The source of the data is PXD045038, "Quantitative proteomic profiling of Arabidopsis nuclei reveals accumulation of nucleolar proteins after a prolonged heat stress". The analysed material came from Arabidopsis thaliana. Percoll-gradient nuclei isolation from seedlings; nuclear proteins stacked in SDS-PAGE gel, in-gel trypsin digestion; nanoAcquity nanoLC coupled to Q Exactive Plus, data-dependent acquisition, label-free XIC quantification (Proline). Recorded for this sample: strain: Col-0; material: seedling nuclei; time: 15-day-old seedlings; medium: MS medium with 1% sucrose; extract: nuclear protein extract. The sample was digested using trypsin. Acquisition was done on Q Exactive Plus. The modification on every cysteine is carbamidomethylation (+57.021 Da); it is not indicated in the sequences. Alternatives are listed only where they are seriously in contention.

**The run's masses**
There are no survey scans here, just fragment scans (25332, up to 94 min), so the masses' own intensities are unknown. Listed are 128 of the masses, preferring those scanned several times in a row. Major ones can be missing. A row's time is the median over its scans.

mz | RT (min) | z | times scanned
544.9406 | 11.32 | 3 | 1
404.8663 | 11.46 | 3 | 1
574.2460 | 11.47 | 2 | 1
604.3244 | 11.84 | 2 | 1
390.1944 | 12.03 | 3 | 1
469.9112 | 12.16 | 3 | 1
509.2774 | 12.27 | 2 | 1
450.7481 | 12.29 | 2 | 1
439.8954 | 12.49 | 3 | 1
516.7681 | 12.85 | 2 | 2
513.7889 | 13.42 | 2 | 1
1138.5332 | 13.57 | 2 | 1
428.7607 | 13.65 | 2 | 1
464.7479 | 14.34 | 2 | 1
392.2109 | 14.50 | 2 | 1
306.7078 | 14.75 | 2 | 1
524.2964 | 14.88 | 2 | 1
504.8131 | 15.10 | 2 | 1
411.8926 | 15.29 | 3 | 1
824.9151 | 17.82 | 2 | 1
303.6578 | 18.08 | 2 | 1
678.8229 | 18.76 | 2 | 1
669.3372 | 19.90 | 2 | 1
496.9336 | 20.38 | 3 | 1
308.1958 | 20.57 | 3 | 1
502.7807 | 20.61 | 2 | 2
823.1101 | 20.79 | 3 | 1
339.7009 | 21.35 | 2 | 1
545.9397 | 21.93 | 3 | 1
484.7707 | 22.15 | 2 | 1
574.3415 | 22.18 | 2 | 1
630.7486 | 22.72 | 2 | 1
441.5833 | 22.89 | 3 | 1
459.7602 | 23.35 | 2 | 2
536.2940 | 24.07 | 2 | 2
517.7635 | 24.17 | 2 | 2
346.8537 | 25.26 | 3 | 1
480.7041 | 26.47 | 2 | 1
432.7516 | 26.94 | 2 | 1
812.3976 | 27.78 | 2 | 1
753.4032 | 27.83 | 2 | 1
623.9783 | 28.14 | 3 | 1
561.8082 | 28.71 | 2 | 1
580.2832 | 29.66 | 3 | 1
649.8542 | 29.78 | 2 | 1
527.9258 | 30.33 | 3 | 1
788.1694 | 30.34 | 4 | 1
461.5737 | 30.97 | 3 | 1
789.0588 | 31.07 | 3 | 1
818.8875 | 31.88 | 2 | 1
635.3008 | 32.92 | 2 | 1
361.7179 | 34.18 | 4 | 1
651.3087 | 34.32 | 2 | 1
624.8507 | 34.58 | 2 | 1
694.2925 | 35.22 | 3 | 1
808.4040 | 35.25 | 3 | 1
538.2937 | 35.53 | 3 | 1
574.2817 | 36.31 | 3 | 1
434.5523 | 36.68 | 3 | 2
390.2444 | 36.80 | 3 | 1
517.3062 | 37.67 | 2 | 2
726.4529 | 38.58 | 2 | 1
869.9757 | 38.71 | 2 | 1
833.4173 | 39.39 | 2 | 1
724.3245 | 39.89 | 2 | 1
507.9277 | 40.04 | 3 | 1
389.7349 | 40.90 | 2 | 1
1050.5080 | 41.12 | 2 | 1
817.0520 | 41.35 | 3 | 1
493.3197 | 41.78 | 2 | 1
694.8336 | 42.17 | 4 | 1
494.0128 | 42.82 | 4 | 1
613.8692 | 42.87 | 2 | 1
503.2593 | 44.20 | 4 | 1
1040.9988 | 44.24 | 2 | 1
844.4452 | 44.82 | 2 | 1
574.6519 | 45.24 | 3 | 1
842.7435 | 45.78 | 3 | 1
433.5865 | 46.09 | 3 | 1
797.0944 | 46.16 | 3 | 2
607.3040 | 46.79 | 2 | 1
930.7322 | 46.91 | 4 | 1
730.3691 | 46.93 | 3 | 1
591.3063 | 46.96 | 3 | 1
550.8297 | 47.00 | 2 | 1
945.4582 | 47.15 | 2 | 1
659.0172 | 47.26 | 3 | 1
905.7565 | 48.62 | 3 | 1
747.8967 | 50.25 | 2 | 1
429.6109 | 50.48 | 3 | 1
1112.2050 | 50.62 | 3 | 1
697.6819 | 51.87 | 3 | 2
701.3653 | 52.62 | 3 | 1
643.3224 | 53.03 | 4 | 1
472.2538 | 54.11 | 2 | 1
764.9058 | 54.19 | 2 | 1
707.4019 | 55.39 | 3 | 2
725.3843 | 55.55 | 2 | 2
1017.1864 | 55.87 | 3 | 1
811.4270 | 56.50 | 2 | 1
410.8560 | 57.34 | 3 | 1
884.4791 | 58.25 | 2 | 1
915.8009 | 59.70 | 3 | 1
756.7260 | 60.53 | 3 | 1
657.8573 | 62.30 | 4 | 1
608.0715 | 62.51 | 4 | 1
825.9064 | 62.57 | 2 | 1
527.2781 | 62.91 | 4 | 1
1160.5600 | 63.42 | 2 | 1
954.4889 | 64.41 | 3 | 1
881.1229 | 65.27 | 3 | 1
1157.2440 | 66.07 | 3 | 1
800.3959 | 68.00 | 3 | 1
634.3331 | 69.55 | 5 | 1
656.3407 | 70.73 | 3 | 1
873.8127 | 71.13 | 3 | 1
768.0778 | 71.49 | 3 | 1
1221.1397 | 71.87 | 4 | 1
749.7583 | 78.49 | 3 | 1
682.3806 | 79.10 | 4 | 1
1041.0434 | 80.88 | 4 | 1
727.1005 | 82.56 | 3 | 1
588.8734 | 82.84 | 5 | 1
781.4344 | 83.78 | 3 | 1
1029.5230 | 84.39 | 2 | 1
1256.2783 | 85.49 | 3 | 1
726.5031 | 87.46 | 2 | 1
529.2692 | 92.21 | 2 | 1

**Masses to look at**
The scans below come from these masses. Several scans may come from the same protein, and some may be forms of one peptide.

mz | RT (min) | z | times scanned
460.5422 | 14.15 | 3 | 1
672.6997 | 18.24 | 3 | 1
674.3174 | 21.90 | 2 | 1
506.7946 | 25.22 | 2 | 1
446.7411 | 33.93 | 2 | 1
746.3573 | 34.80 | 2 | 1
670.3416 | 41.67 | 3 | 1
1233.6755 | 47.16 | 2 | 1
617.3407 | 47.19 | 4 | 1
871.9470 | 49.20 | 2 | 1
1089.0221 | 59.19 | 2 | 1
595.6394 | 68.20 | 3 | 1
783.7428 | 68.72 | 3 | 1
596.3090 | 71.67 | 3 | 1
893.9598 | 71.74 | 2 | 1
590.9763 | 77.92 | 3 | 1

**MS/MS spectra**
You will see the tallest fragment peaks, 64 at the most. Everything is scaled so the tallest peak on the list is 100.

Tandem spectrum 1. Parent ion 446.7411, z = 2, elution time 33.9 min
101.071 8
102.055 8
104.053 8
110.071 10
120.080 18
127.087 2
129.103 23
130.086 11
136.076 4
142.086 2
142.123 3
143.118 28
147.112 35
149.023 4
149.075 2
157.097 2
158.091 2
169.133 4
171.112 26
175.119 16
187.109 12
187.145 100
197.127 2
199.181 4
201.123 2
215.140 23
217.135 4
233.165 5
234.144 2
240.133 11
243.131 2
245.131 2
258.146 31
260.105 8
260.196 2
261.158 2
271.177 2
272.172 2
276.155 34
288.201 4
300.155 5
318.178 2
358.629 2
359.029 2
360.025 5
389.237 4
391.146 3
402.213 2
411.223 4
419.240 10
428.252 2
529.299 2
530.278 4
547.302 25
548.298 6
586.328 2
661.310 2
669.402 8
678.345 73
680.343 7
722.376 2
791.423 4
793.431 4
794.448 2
Fragment matches: 175.119 -> y1 +R; 288.201 -> y2 +L; 419.240 -> y3 +M; 547.302 -> y4 +Q; 678.345 -> y5 +M; 791.423 -> y6 +L; 215.140 -> b2 +TL; 158.091 -> y1-17; 271.177 -> y2-17; 402.213 -> y3-17; 530.278 -> y4-17; 661.310 -> y5-17; 197.127 -> b2-18; 187.145 -> a2; 217.135 -> internal LM-28; 245.131 -> internal LM; 260.105 -> internal MQ; 391.146 -> internal MQM; 101.071 -> immonium Q; 104.053 -> immonium M
Leading candidate: TLMQMLR - secure
From: DNA-directed RNA polymerases II and IV subunit 5A (NRPB5A, O81098)

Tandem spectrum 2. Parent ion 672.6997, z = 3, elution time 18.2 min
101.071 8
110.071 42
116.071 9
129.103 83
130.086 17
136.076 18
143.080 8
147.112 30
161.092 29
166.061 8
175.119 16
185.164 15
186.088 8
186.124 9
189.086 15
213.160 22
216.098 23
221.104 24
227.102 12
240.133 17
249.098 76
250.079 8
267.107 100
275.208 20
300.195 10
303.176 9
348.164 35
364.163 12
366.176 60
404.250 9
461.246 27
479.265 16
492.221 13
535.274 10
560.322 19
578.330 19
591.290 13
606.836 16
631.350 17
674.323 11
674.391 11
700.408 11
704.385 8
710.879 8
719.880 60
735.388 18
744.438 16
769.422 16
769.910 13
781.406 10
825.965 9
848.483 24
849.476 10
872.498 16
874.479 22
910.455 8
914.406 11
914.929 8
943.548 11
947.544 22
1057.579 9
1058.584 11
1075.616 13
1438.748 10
Fragment matches: 147.112 -> y1 +K; 275.208 -> y2 +K; 404.250 -> y3 +E; 735.388 -> y6 +TTE; 848.483 -> y7 +L; 947.544 -> y8 +V; 1075.616 -> y9 +Q; 606.836 -> y10^2+ +H; 1438.748 -> y12 +PE; 719.880 -> y12^2+; 769.422 -> y13^2+ +V; 825.965 -> y14^2+ +L; 267.107 -> b2 +EH; 366.176 -> b3 +V; 479.265 -> b4 +L; 240.133 -> b4^2+; 578.330 -> b5 +V; 535.274 -> b9^2+; 129.103 -> y1-18; 130.086 -> y1-17; 1057.579 -> y9-18; 1058.584 -> y9-17; 710.879 -> y12-18^2+; 249.098 -> b2-18; 348.164 -> b3-18; 461.246 -> b4-18; 560.322 -> b5-18; 185.164 -> internal VL-28; 213.160 -> internal VL; 227.102 -> internal PE; 364.163 -> internal PEH; 492.221 -> internal PEHQ; 591.290 -> internal PEHQV; 101.071 -> immonium Q; 110.071 -> immonium H
Leading candidate: EHVLVPEHQVLTTEEKK - secure
From: DNA-directed RNA polymerases II and IV subunit 5A (NRPB5A, O81098)

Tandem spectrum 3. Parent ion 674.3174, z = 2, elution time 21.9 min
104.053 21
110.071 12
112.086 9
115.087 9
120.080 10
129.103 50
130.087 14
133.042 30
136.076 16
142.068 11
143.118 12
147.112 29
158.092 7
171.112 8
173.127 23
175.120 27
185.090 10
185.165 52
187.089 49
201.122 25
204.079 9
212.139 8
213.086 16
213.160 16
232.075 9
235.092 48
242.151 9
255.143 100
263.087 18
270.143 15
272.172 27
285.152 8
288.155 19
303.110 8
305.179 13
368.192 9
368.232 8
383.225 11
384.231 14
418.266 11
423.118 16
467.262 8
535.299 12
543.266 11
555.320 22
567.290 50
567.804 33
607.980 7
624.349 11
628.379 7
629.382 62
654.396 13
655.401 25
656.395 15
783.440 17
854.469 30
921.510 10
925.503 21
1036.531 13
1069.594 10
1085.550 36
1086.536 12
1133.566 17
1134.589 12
Fragment matches: 147.112 -> y1 +K; 305.179 -> y3 +GT; 418.266 -> y4 +L; 555.320 -> y5 +H; 654.396 -> y6 +V; 783.440 -> y7 +E; 854.469 -> y8 +A; 925.503 -> y9 +A; 1085.550 -> y10 +C; 543.266 -> y10^2+; 263.087 -> b2 +MM; 423.118 -> b3 +C; 129.103 -> y1-18; 130.087 -> y1-17; 288.155 -> y3-17; 235.092 -> a2; 303.110 -> internal CAA; 104.053 -> immonium M; 110.071 -> immonium H; 133.042 -> immonium C(cam)
Leading candidate: MMCAAEVHLGTK - secure
From: Small ribosomal subunit protein uS2z (RPSaA, Q08682)

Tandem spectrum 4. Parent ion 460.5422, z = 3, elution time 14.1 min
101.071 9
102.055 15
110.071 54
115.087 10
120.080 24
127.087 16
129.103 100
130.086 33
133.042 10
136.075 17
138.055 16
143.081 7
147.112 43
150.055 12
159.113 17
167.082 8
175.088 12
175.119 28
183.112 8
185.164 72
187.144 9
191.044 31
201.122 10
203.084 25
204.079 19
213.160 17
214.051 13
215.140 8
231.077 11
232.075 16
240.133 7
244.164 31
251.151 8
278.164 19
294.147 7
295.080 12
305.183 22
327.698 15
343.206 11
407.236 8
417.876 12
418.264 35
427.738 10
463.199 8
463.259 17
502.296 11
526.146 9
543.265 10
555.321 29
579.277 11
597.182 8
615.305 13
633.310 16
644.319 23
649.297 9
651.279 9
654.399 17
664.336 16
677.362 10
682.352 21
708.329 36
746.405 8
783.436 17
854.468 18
Relative to scan 3, this peptide measures about 31.98 Da heavier. Shared peaks include scan 3's y1, y3, y4, y5, y6, y7, y8 and y10^2+. Shifted by that mass: scan 3's b2 to 295.080.
Fragment matches: 147.112 -> y1 +K; 305.183 -> y3 +GT; 418.264 -> y4 +L; 555.321 -> y5 +H; 278.164 -> y5^2+; 654.399 -> y6 +V; 327.698 -> y6^2+; 783.436 -> y7 +E; 854.468 -> y8 +A; 427.738 -> y8^2+; 463.259 -> y9^2+ +A; 543.265 -> y10^2+ +C; 295.080 -> b2 +M(ox)M(ox); 526.146 -> b4 +CA; 597.182 -> b5 +A; 129.103 -> y1-18; 130.086 -> y1-17; 201.122 -> y4-17^2+; 231.077 -> b2-64; 407.236 -> internal VHLG; 102.055 -> immonium E; 110.071 -> immonium H; 133.042 -> immonium C(cam)
Leading candidate: M(ox)M(ox)CAAEVHLGTK - secure
From: Small ribosomal subunit protein uS2z (RPSaA, Q08682)

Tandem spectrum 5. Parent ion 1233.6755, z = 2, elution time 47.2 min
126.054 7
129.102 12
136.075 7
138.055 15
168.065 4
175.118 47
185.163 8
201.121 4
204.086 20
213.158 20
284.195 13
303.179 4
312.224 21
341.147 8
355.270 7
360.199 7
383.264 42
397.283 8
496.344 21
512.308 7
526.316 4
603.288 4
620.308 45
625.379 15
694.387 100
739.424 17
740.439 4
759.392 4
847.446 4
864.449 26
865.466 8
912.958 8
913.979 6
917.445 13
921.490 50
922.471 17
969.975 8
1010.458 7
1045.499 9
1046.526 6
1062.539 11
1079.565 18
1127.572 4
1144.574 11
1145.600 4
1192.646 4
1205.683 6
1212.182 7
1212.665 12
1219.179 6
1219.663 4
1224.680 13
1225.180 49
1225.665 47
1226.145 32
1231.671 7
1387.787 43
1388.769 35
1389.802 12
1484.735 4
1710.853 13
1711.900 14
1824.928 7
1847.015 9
Fragment matches: 175.118 -> y1 +R; 303.179 -> y2 +Q; 360.199 -> y3 +G; 620.308 -> y5 +PY; 847.446 -> y7 +AR; 1062.539 -> y9 +QS; 1387.787 -> y12 +IIV; 694.387 -> y12^2+; 864.449 -> y15^2+ +PQD; 921.490 -> y16^2+ +N; 1127.572 -> y20^2+; 213.158 -> b2 +VI; 312.224 -> b3 +V; 383.264 -> b4 +A; 496.344 -> b5 +I; 625.379 -> b6 +E; 739.424 -> b7 +N; 1079.565 -> b10 +PQD; 1192.646 -> b11 +I; 1847.015 -> b17; 603.288 -> y5-17; 759.392 -> y6-17; 917.445 -> y8-17; 1045.499 -> y9-17; 1144.574 -> y10-17; 1710.853 -> y15-17; 1824.928 -> y16-17; 912.958 -> y16-17^2+; 185.163 -> a2; 355.270 -> a4; 1224.680 -> p-18^2+; 1225.180 -> p-17^2+; 284.195 -> internal IVA; 136.075 -> immonium Y
Leading candidate: VIVAIENPQDIIVQSARPYGQR - secure
From: Small ribosomal subunit protein uS2z (RPSaA, Q08682)

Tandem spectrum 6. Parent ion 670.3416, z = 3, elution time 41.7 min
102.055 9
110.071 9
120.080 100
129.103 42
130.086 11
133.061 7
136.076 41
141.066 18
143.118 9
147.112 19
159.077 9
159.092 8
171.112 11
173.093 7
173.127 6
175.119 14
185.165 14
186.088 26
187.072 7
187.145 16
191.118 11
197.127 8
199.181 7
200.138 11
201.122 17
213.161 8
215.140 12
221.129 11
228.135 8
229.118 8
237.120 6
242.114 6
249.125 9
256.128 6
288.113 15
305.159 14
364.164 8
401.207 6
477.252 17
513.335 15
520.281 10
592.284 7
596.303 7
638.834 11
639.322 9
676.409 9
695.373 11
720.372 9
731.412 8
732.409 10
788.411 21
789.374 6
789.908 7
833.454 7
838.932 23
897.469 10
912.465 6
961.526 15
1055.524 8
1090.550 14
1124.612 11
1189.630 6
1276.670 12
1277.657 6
Fragment matches: 147.112 -> y1 +K; 364.164 -> y3 +GC; 477.252 -> y4 +L; 592.284 -> y5 +D; 720.372 -> y6 +K; 833.454 -> y7 +L; 961.526 -> y8 +Q; 1090.550 -> y9 +E; 1189.630 -> y10 +V; 1276.670 -> y11 +S; 638.834 -> y11^2+; 695.373 -> y12^2+ +I; 788.411 -> y14^2+ +GE; 838.932 -> y15^2+ +T; 912.465 -> y16^2+ +F; 186.088 -> b3 +GGA; 129.103 -> y1-18; 130.086 -> y1-17; 401.207 -> internal TGEI; 102.055 -> immonium E; 120.080 -> immonium F
Leading candidate: GGAFTGEISVEQLKDLGCK - secure
From: Triosephosphate isomerase, chloroplastic (TIM, Q9SKP6)

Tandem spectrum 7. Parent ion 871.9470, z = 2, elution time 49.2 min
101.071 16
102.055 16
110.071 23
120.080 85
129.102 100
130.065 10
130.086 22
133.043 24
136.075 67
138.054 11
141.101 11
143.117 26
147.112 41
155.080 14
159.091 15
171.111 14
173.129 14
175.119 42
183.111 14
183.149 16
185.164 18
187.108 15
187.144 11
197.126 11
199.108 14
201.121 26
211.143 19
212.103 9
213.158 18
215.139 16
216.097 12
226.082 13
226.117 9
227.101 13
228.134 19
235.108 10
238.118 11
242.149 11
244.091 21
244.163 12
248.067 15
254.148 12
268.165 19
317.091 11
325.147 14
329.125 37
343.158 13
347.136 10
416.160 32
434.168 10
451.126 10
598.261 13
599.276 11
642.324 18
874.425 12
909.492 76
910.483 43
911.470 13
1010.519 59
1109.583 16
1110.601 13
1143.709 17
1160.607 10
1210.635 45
Fragment matches: 147.112 -> y1 +K; 642.324 -> y5; 909.492 -> y8 +PGI; 1010.519 -> y9 +T; 1109.583 -> y10 +V; 1210.635 -> y11 +T; 187.108 -> b2 +VS; 347.136 -> b3 +C; 434.168 -> b4 +S; 129.102 -> y1-18; 130.086 -> y1-17; 329.125 -> b3-18; 416.160 -> b4-18; 268.165 -> internal PGI; 120.080 -> immonium F; 133.043 -> immonium C(cam)
Leading candidate: VSCSVTVTPGISNFFK - secure
From: hypothetical protein (AT9943_LOCUS14189, A0A7G2EWN0)

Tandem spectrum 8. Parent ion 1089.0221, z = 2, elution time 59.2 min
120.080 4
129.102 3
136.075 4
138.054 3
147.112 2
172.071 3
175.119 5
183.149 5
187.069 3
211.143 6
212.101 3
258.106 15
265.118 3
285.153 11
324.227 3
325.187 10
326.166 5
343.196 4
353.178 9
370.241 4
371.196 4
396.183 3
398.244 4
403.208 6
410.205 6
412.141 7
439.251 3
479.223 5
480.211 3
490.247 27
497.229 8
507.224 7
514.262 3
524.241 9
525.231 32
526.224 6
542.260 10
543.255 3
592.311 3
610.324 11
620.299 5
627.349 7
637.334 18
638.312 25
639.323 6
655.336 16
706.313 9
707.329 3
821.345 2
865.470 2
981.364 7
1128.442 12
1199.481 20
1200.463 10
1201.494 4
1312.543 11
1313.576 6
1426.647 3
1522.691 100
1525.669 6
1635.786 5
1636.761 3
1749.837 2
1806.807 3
Fragment matches: 175.119 -> y1 +R; 403.208 -> y3 +PM; 490.247 -> y4 +S; 706.313 -> y6 +TD; 821.345 -> y7 +D; 981.364 -> y8 +C; 1128.442 -> y9 +F; 1199.481 -> y10 +A; 1312.543 -> y11 +I; 1522.691 -> y13 +PI; 1635.786 -> y14 +I; 1749.837 -> y15 +N; 1806.807 -> y16 +G; 187.069 -> b2 +EG; 258.106 -> b3 +A; 371.196 -> b4 +L; 542.260 -> b6 +GN; 655.336 -> b7 +I; 865.470 -> b9 +PI; 353.178 -> b4-18; 410.205 -> b5-18; 524.241 -> b6-18; 525.231 -> b6-17; 637.334 -> b7-18; 638.312 -> b7-17; 343.196 -> a4; 514.262 -> a6; 172.071 -> internal GN; 183.149 -> internal IP-28; 211.143 -> internal IP; 285.153 -> internal LGN; 324.227 -> internal IPI; 325.187 -> internal NIP; 120.080 -> immonium F
Leading candidate: EGALGNIPIIAFCDTDSPMR - secure
From: Small ribosomal subunit protein uS2z (RPSaA, Q08682)

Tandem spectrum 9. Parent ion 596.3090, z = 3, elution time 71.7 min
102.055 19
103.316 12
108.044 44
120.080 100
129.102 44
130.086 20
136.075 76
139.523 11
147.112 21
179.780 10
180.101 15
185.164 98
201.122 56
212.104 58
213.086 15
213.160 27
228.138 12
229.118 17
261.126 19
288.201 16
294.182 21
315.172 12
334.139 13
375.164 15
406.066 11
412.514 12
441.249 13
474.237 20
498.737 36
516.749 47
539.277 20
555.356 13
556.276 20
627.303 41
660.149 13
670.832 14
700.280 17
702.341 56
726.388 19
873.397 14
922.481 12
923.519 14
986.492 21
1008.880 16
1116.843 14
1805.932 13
Fragment matches: 147.112 -> y1 +K; 294.182 -> y2 +F; 441.249 -> y3 +F; 556.276 -> y4 +D; 627.303 -> y5 +A; 726.388 -> y6 +V; 986.492 -> y8 +LM(ox); 213.160 -> b2 +VI; 539.277 -> b5 +DPN; 702.341 -> b6 +Y; 129.102 -> y1-18; 130.086 -> y1-17; 185.164 -> a2; 201.122 -> internal ID-28; 212.104 -> internal PN; 213.086 -> internal DP; 229.118 -> internal ID; 261.126 -> internal LM(ox); 334.139 -> internal ADF; 375.164 -> internal PNY; 120.080 -> immonium F; 136.075 -> immonium Y
Leading candidate: VIDPNYVLM(ox)VADFFK - secure
From: hypothetical protein (AT9943_LOCUS14189, A0A7G2EWN0)

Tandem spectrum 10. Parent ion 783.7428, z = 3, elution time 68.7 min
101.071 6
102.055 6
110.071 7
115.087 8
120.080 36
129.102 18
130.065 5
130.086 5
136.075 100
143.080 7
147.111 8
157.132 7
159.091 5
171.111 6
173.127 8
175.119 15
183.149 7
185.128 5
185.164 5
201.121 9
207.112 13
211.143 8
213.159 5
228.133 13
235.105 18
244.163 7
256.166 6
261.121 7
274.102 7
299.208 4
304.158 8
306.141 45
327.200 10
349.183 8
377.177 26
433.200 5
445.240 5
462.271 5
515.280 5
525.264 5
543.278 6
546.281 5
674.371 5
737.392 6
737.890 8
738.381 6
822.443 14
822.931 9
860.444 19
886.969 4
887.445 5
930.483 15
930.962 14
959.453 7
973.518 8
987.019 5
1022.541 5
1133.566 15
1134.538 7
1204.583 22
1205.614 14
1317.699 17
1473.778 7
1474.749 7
Fragment matches: 175.119 -> y1 +R; 304.158 -> y2 +E; 433.200 -> y3 +E; 546.281 -> y4 +L; 674.371 -> y5 +K; 860.444 -> y7 +GE; 973.518 -> y8 +I; 1133.566 -> y9 +C; 1204.583 -> y10 +A; 1317.699 -> y11 +I; 1473.778 -> y13 +GV; 737.392 -> y13^2+; 822.443 -> y15^2+ +GL; 886.969 -> y16^2+ +E; 930.483 -> y17^2+ +S; 987.019 -> y18^2+ +L; 1022.541 -> y19^2+ +A; 143.080 -> b2 +AA; 306.141 -> b3 +Y; 377.177 -> b4 +A; 115.087 -> a2; 349.183 -> a4; 157.132 -> internal AL-28; 171.111 -> internal GL; 173.127 -> internal LS-28; 185.128 -> internal AL; 185.164 -> internal VI-28; 201.121 -> internal LS; 207.112 -> internal AY-28; 213.159 -> internal VI; 228.133 -> internal GLG; 235.105 -> internal AY; 274.102 -> internal SEG; 327.200 -> internal GLGV; 102.055 -> immonium E; 136.075 -> immonium Y; 737.890 -> y13^2+ isotope
Leading candidate: AAYALSEGLGVIACIGEKLEER - secure
From: Triosephosphate isomerase, chloroplastic (TIM, Q9SKP6)

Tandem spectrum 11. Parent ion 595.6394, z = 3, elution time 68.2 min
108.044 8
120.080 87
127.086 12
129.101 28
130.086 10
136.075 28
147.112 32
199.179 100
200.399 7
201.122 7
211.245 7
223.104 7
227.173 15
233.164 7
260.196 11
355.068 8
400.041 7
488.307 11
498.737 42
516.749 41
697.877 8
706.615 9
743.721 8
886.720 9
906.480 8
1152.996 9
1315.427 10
Fragment matches: none made
Leading candidate: unassigned

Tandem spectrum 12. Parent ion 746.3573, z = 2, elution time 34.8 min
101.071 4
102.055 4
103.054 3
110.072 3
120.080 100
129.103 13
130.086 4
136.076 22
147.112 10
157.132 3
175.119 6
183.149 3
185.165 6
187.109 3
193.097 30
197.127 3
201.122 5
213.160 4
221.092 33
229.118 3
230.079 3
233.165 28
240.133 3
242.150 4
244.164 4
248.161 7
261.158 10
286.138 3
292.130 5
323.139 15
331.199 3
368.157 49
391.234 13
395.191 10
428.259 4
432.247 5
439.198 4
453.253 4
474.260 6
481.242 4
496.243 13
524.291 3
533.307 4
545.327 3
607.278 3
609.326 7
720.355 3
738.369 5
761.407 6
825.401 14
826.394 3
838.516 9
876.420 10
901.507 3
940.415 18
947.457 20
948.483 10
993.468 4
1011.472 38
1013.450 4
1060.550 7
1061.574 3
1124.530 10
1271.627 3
Fragment matches: 147.112 -> y1 +K; 248.161 -> y2 +T; 395.191 -> y3 +M(ox); 496.243 -> y4 +T; 609.326 -> y5 +L; 738.369 -> y6 +E; 825.401 -> y7 +S; 940.415 -> y8 +D; 1011.472 -> y9 +A; 1124.530 -> y10 +I; 1271.627 -> y11 +F; 221.092 -> b2 +GY; 368.157 -> b3 +F; 481.242 -> b4 +I; 129.103 -> y1-18; 130.086 -> y1-17; 331.199 -> y3-64; 432.247 -> y4-64; 545.327 -> y5-64; 720.355 -> y6-18; 761.407 -> y7-64; 993.468 -> y9-18; 1060.550 -> y10-64; 193.097 -> a2; 233.165 -> internal FI-28; 261.158 -> internal FI; 102.055 -> immonium E; 120.080 -> immonium F; 136.076 -> immonium Y
Leading candidate: GYFIADSELTM(ox)TK - secure
From: DNA-directed RNA polymerases II and IV subunit 5A (NRPB5A, O81098)

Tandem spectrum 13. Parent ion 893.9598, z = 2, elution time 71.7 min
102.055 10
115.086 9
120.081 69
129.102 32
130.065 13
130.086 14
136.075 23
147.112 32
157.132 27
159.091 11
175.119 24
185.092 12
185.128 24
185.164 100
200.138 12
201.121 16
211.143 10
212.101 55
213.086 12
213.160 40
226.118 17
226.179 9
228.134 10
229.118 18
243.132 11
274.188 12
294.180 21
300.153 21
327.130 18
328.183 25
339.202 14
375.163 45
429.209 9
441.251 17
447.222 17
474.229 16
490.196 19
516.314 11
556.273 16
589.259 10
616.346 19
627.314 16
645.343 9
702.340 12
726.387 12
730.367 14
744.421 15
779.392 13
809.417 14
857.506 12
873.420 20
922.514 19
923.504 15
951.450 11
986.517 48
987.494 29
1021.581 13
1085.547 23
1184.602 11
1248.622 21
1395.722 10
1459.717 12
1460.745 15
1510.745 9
Same neutral mass as scan 9, in a different charge state and at about the same time. The peaks in common include that scan's b2, b6, y1, y2, y3, y4, y5 and y6.
Fragment matches: 147.112 -> y1 +K; 294.180 -> y2 +F; 441.251 -> y3 +F; 556.273 -> y4 +D; 627.314 -> y5 +A; 726.387 -> y6 +V; 873.420 -> y7 +M(ox); 986.517 -> y8 +L; 1248.622 -> y10 +YV; 1459.717 -> y12 +PN; 730.367 -> y12^2+; 213.160 -> b2 +VI; 328.183 -> b3 +D; 702.340 -> b6 +PNY; 129.102 -> y1-18; 130.086 -> y1-17; 809.417 -> y7-64; 1395.722 -> y12-64; 1510.745 -> y13-64; 185.164 -> a2; 185.092 -> internal DP-28; 201.121 -> internal ID-28; 212.101 -> internal PN; 213.086 -> internal DP; 229.118 -> internal ID; 327.130 -> internal DPN; 375.163 -> internal PNY; 120.081 -> immonium F; 136.075 -> immonium Y
Leading candidate: VIDPNYVLM(ox)VADFFK - secure
From: hypothetical protein (AT9943_LOCUS14189, A0A7G2EWN0)

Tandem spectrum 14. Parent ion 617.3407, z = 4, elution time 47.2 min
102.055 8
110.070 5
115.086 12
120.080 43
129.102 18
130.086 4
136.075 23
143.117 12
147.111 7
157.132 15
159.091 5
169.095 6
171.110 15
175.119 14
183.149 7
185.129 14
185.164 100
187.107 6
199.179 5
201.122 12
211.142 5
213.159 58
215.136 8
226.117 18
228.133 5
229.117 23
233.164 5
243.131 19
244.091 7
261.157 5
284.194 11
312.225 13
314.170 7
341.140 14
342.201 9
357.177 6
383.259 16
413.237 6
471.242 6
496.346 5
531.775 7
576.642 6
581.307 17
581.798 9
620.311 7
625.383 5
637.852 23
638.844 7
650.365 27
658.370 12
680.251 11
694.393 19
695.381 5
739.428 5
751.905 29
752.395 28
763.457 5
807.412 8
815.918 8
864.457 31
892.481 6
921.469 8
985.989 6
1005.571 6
Same neutral mass as scan 5, at another charge and at about the same time. Recurring here: scan 5's b5, b6, b7, y1, y5, y12^2+, y15^2+ and y16^2+.
Fragment matches: 175.119 -> y1 +R; 620.311 -> y5; 531.775 -> y9^2+; 581.307 -> y10^2+ +V; 637.852 -> y11^2+ +I; 694.393 -> y12^2+ +I; 751.905 -> y13^2+ +D; 815.918 -> y14^2+ +Q; 864.457 -> y15^2+ +P; 576.642 -> y15^3+; 921.469 -> y16^2+ +N; 985.989 -> y17^2+ +E; 695.381 -> y18^3+ +I; 213.159 -> b2 +VI; 312.225 -> b3 +V; 383.259 -> b4 +A; 496.346 -> b5 +I; 625.383 -> b6 +E; 739.428 -> b7 +N; 807.412 -> y14-17^2+; 185.164 -> a2; 143.117 -> internal VA-28; 157.132 -> internal AI-28; 171.110 -> internal VA; 185.129 -> internal AI; 201.122 -> internal DI-28; 215.136 -> internal IE-28; 226.117 -> internal PQ; 228.133 -> internal VQ; 229.117 -> internal DI; 243.131 -> internal IE; 244.091 -> internal EN; 284.194 -> internal IVA; 314.170 -> internal AIE; 342.201 -> internal DII; 357.177 -> internal IEN; 413.237 -> internal VAIE; 102.055 -> immonium E; 136.075 -> immonium Y
Leading candidate: VIVAIENPQDIIVQSARPYGQR - secure
From: Small ribosomal subunit protein uS2z (RPSaA, Q08682)

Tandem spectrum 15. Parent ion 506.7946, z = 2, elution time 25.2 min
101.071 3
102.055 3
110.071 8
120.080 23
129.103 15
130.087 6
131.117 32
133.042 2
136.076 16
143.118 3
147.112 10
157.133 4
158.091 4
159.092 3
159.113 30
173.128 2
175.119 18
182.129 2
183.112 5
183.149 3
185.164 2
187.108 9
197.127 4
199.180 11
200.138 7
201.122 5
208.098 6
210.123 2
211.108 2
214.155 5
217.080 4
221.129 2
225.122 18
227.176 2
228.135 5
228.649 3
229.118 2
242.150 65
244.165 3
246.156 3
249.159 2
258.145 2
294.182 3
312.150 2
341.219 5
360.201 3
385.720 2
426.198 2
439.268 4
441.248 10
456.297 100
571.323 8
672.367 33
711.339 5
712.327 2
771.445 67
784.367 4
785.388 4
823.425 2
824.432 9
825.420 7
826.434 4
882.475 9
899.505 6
Fragment matches: 175.119 -> y1 +R; 246.156 -> y2 +A; 456.297 -> y4 +PI; 228.649 -> y4^2+; 571.323 -> y5 +D; 672.367 -> y6 +T; 771.445 -> y7 +V; 899.505 -> y8 +Q; 242.150 -> b2 +IQ; 341.219 -> b3 +V; 158.091 -> y1-17; 439.268 -> y4-17; 882.475 -> y8-17; 441.248 -> y8-18^2+; 225.122 -> b2-17; 214.155 -> a2; 173.128 -> internal VT-28; 183.112 -> internal VT-18; 200.138 -> internal QV-28; 201.122 -> internal VT; 217.080 -> internal TD; 228.135 -> internal QV; 101.071 -> immonium Q
Leading candidate: IQVTDPIAR - secure
From: DNA-directed RNA polymerases II and IV subunit 5A (NRPB5A, O81098)

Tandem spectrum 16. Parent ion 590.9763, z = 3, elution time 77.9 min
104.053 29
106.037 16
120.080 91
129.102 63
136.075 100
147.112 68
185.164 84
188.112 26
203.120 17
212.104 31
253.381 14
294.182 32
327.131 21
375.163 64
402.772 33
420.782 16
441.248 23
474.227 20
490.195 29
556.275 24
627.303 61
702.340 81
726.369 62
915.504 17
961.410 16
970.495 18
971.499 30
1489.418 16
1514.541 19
Compared with scan 13, the neutral mass is about 16.00 Da lighter. Recurring here: scan 13's b6, y1, y2, y3, y4 and y5.
Fragment matches: 147.112 -> y1 +K; 294.182 -> y2 +F; 441.248 -> y3 +F; 556.275 -> y4 +D; 627.303 -> y5 +A; 726.369 -> y6 +V; 970.495 -> y8 +LM; 702.340 -> b6; 129.102 -> y1-18; 185.164 -> a2; 375.163 -> internal PNY; 474.227 -> internal PNYV; 104.053 -> immonium M; 120.080 -> immonium F; 136.075 -> immonium Y
Leading candidate: VIDPNYVLMVADFFK - secure
From: hypothetical protein (AT9943_LOCUS14189, A0A7G2EWN0)

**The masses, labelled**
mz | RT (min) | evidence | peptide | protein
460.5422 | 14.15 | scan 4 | M(ox)M(ox)CAAEVHLGTK | RPSaA
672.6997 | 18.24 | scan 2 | EHVLVPEHQVLTTEEKK | NRPB5A
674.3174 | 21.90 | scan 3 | MMCAAEVHLGTK | RPSaA
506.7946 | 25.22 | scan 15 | IQVTDPIAR | NRPB5A
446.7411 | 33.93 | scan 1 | TLMQMLR | NRPB5A
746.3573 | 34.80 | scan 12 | GYFIADSELTM(ox)TK | NRPB5A
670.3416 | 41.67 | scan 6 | GGAFTGEISVEQLKDLGCK | TIM
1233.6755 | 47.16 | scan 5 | VIVAIENPQDIIVQSARPYGQR | RPSaA
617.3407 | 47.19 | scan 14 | VIVAIENPQDIIVQSARPYGQR | RPSaA
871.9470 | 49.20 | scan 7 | VSCSVTVTPGISNFFK | hypothetical protein (A0A7G2EWN0)
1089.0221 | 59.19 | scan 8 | EGALGNIPIIAFCDTDSPMR | RPSaA
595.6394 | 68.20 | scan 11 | unknown | -
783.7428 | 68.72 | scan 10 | AAYALSEGLGVIACIGEKLEER | TIM
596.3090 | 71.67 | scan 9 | VIDPNYVLM(ox)VADFFK | hypothetical protein (A0A7G2EWN0)
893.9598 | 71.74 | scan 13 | VIDPNYVLM(ox)VADFFK | hypothetical protein (A0A7G2EWN0)
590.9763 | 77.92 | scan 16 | VIDPNYVLMVADFFK | hypothetical protein (A0A7G2EWN0)

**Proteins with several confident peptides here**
- Scans 1, 2, 12 and 15: 4 peptides of DNA-directed RNA polymerases II and IV subunit 5A (NRPB5A, O81098). These scans cover residues 16-22, 25-37, 136-152 and 168-176 of its 205 residues.
- Scans 3, 4, 5, 8 and 14: 3 peptides of Small ribosomal subunit protein uS2z (RPSaA, Q08682). These scans cover residues 21-32, 68-89 and 140-159 of its 298 residues.
- Scans 6 and 10: 2 peptides of Triosephosphate isomerase, chloroplastic (TIM, Q9SKP6). These scans cover residues 131-149 and 173-194 of its 315 residues.
- Scans 7, 9, 13 and 16: 2 peptides of hypothetical protein (AT9943_LOCUS14189, A0A7G2EWN0). These scans cover residues 32-46 and 81-96 of its 309 residues.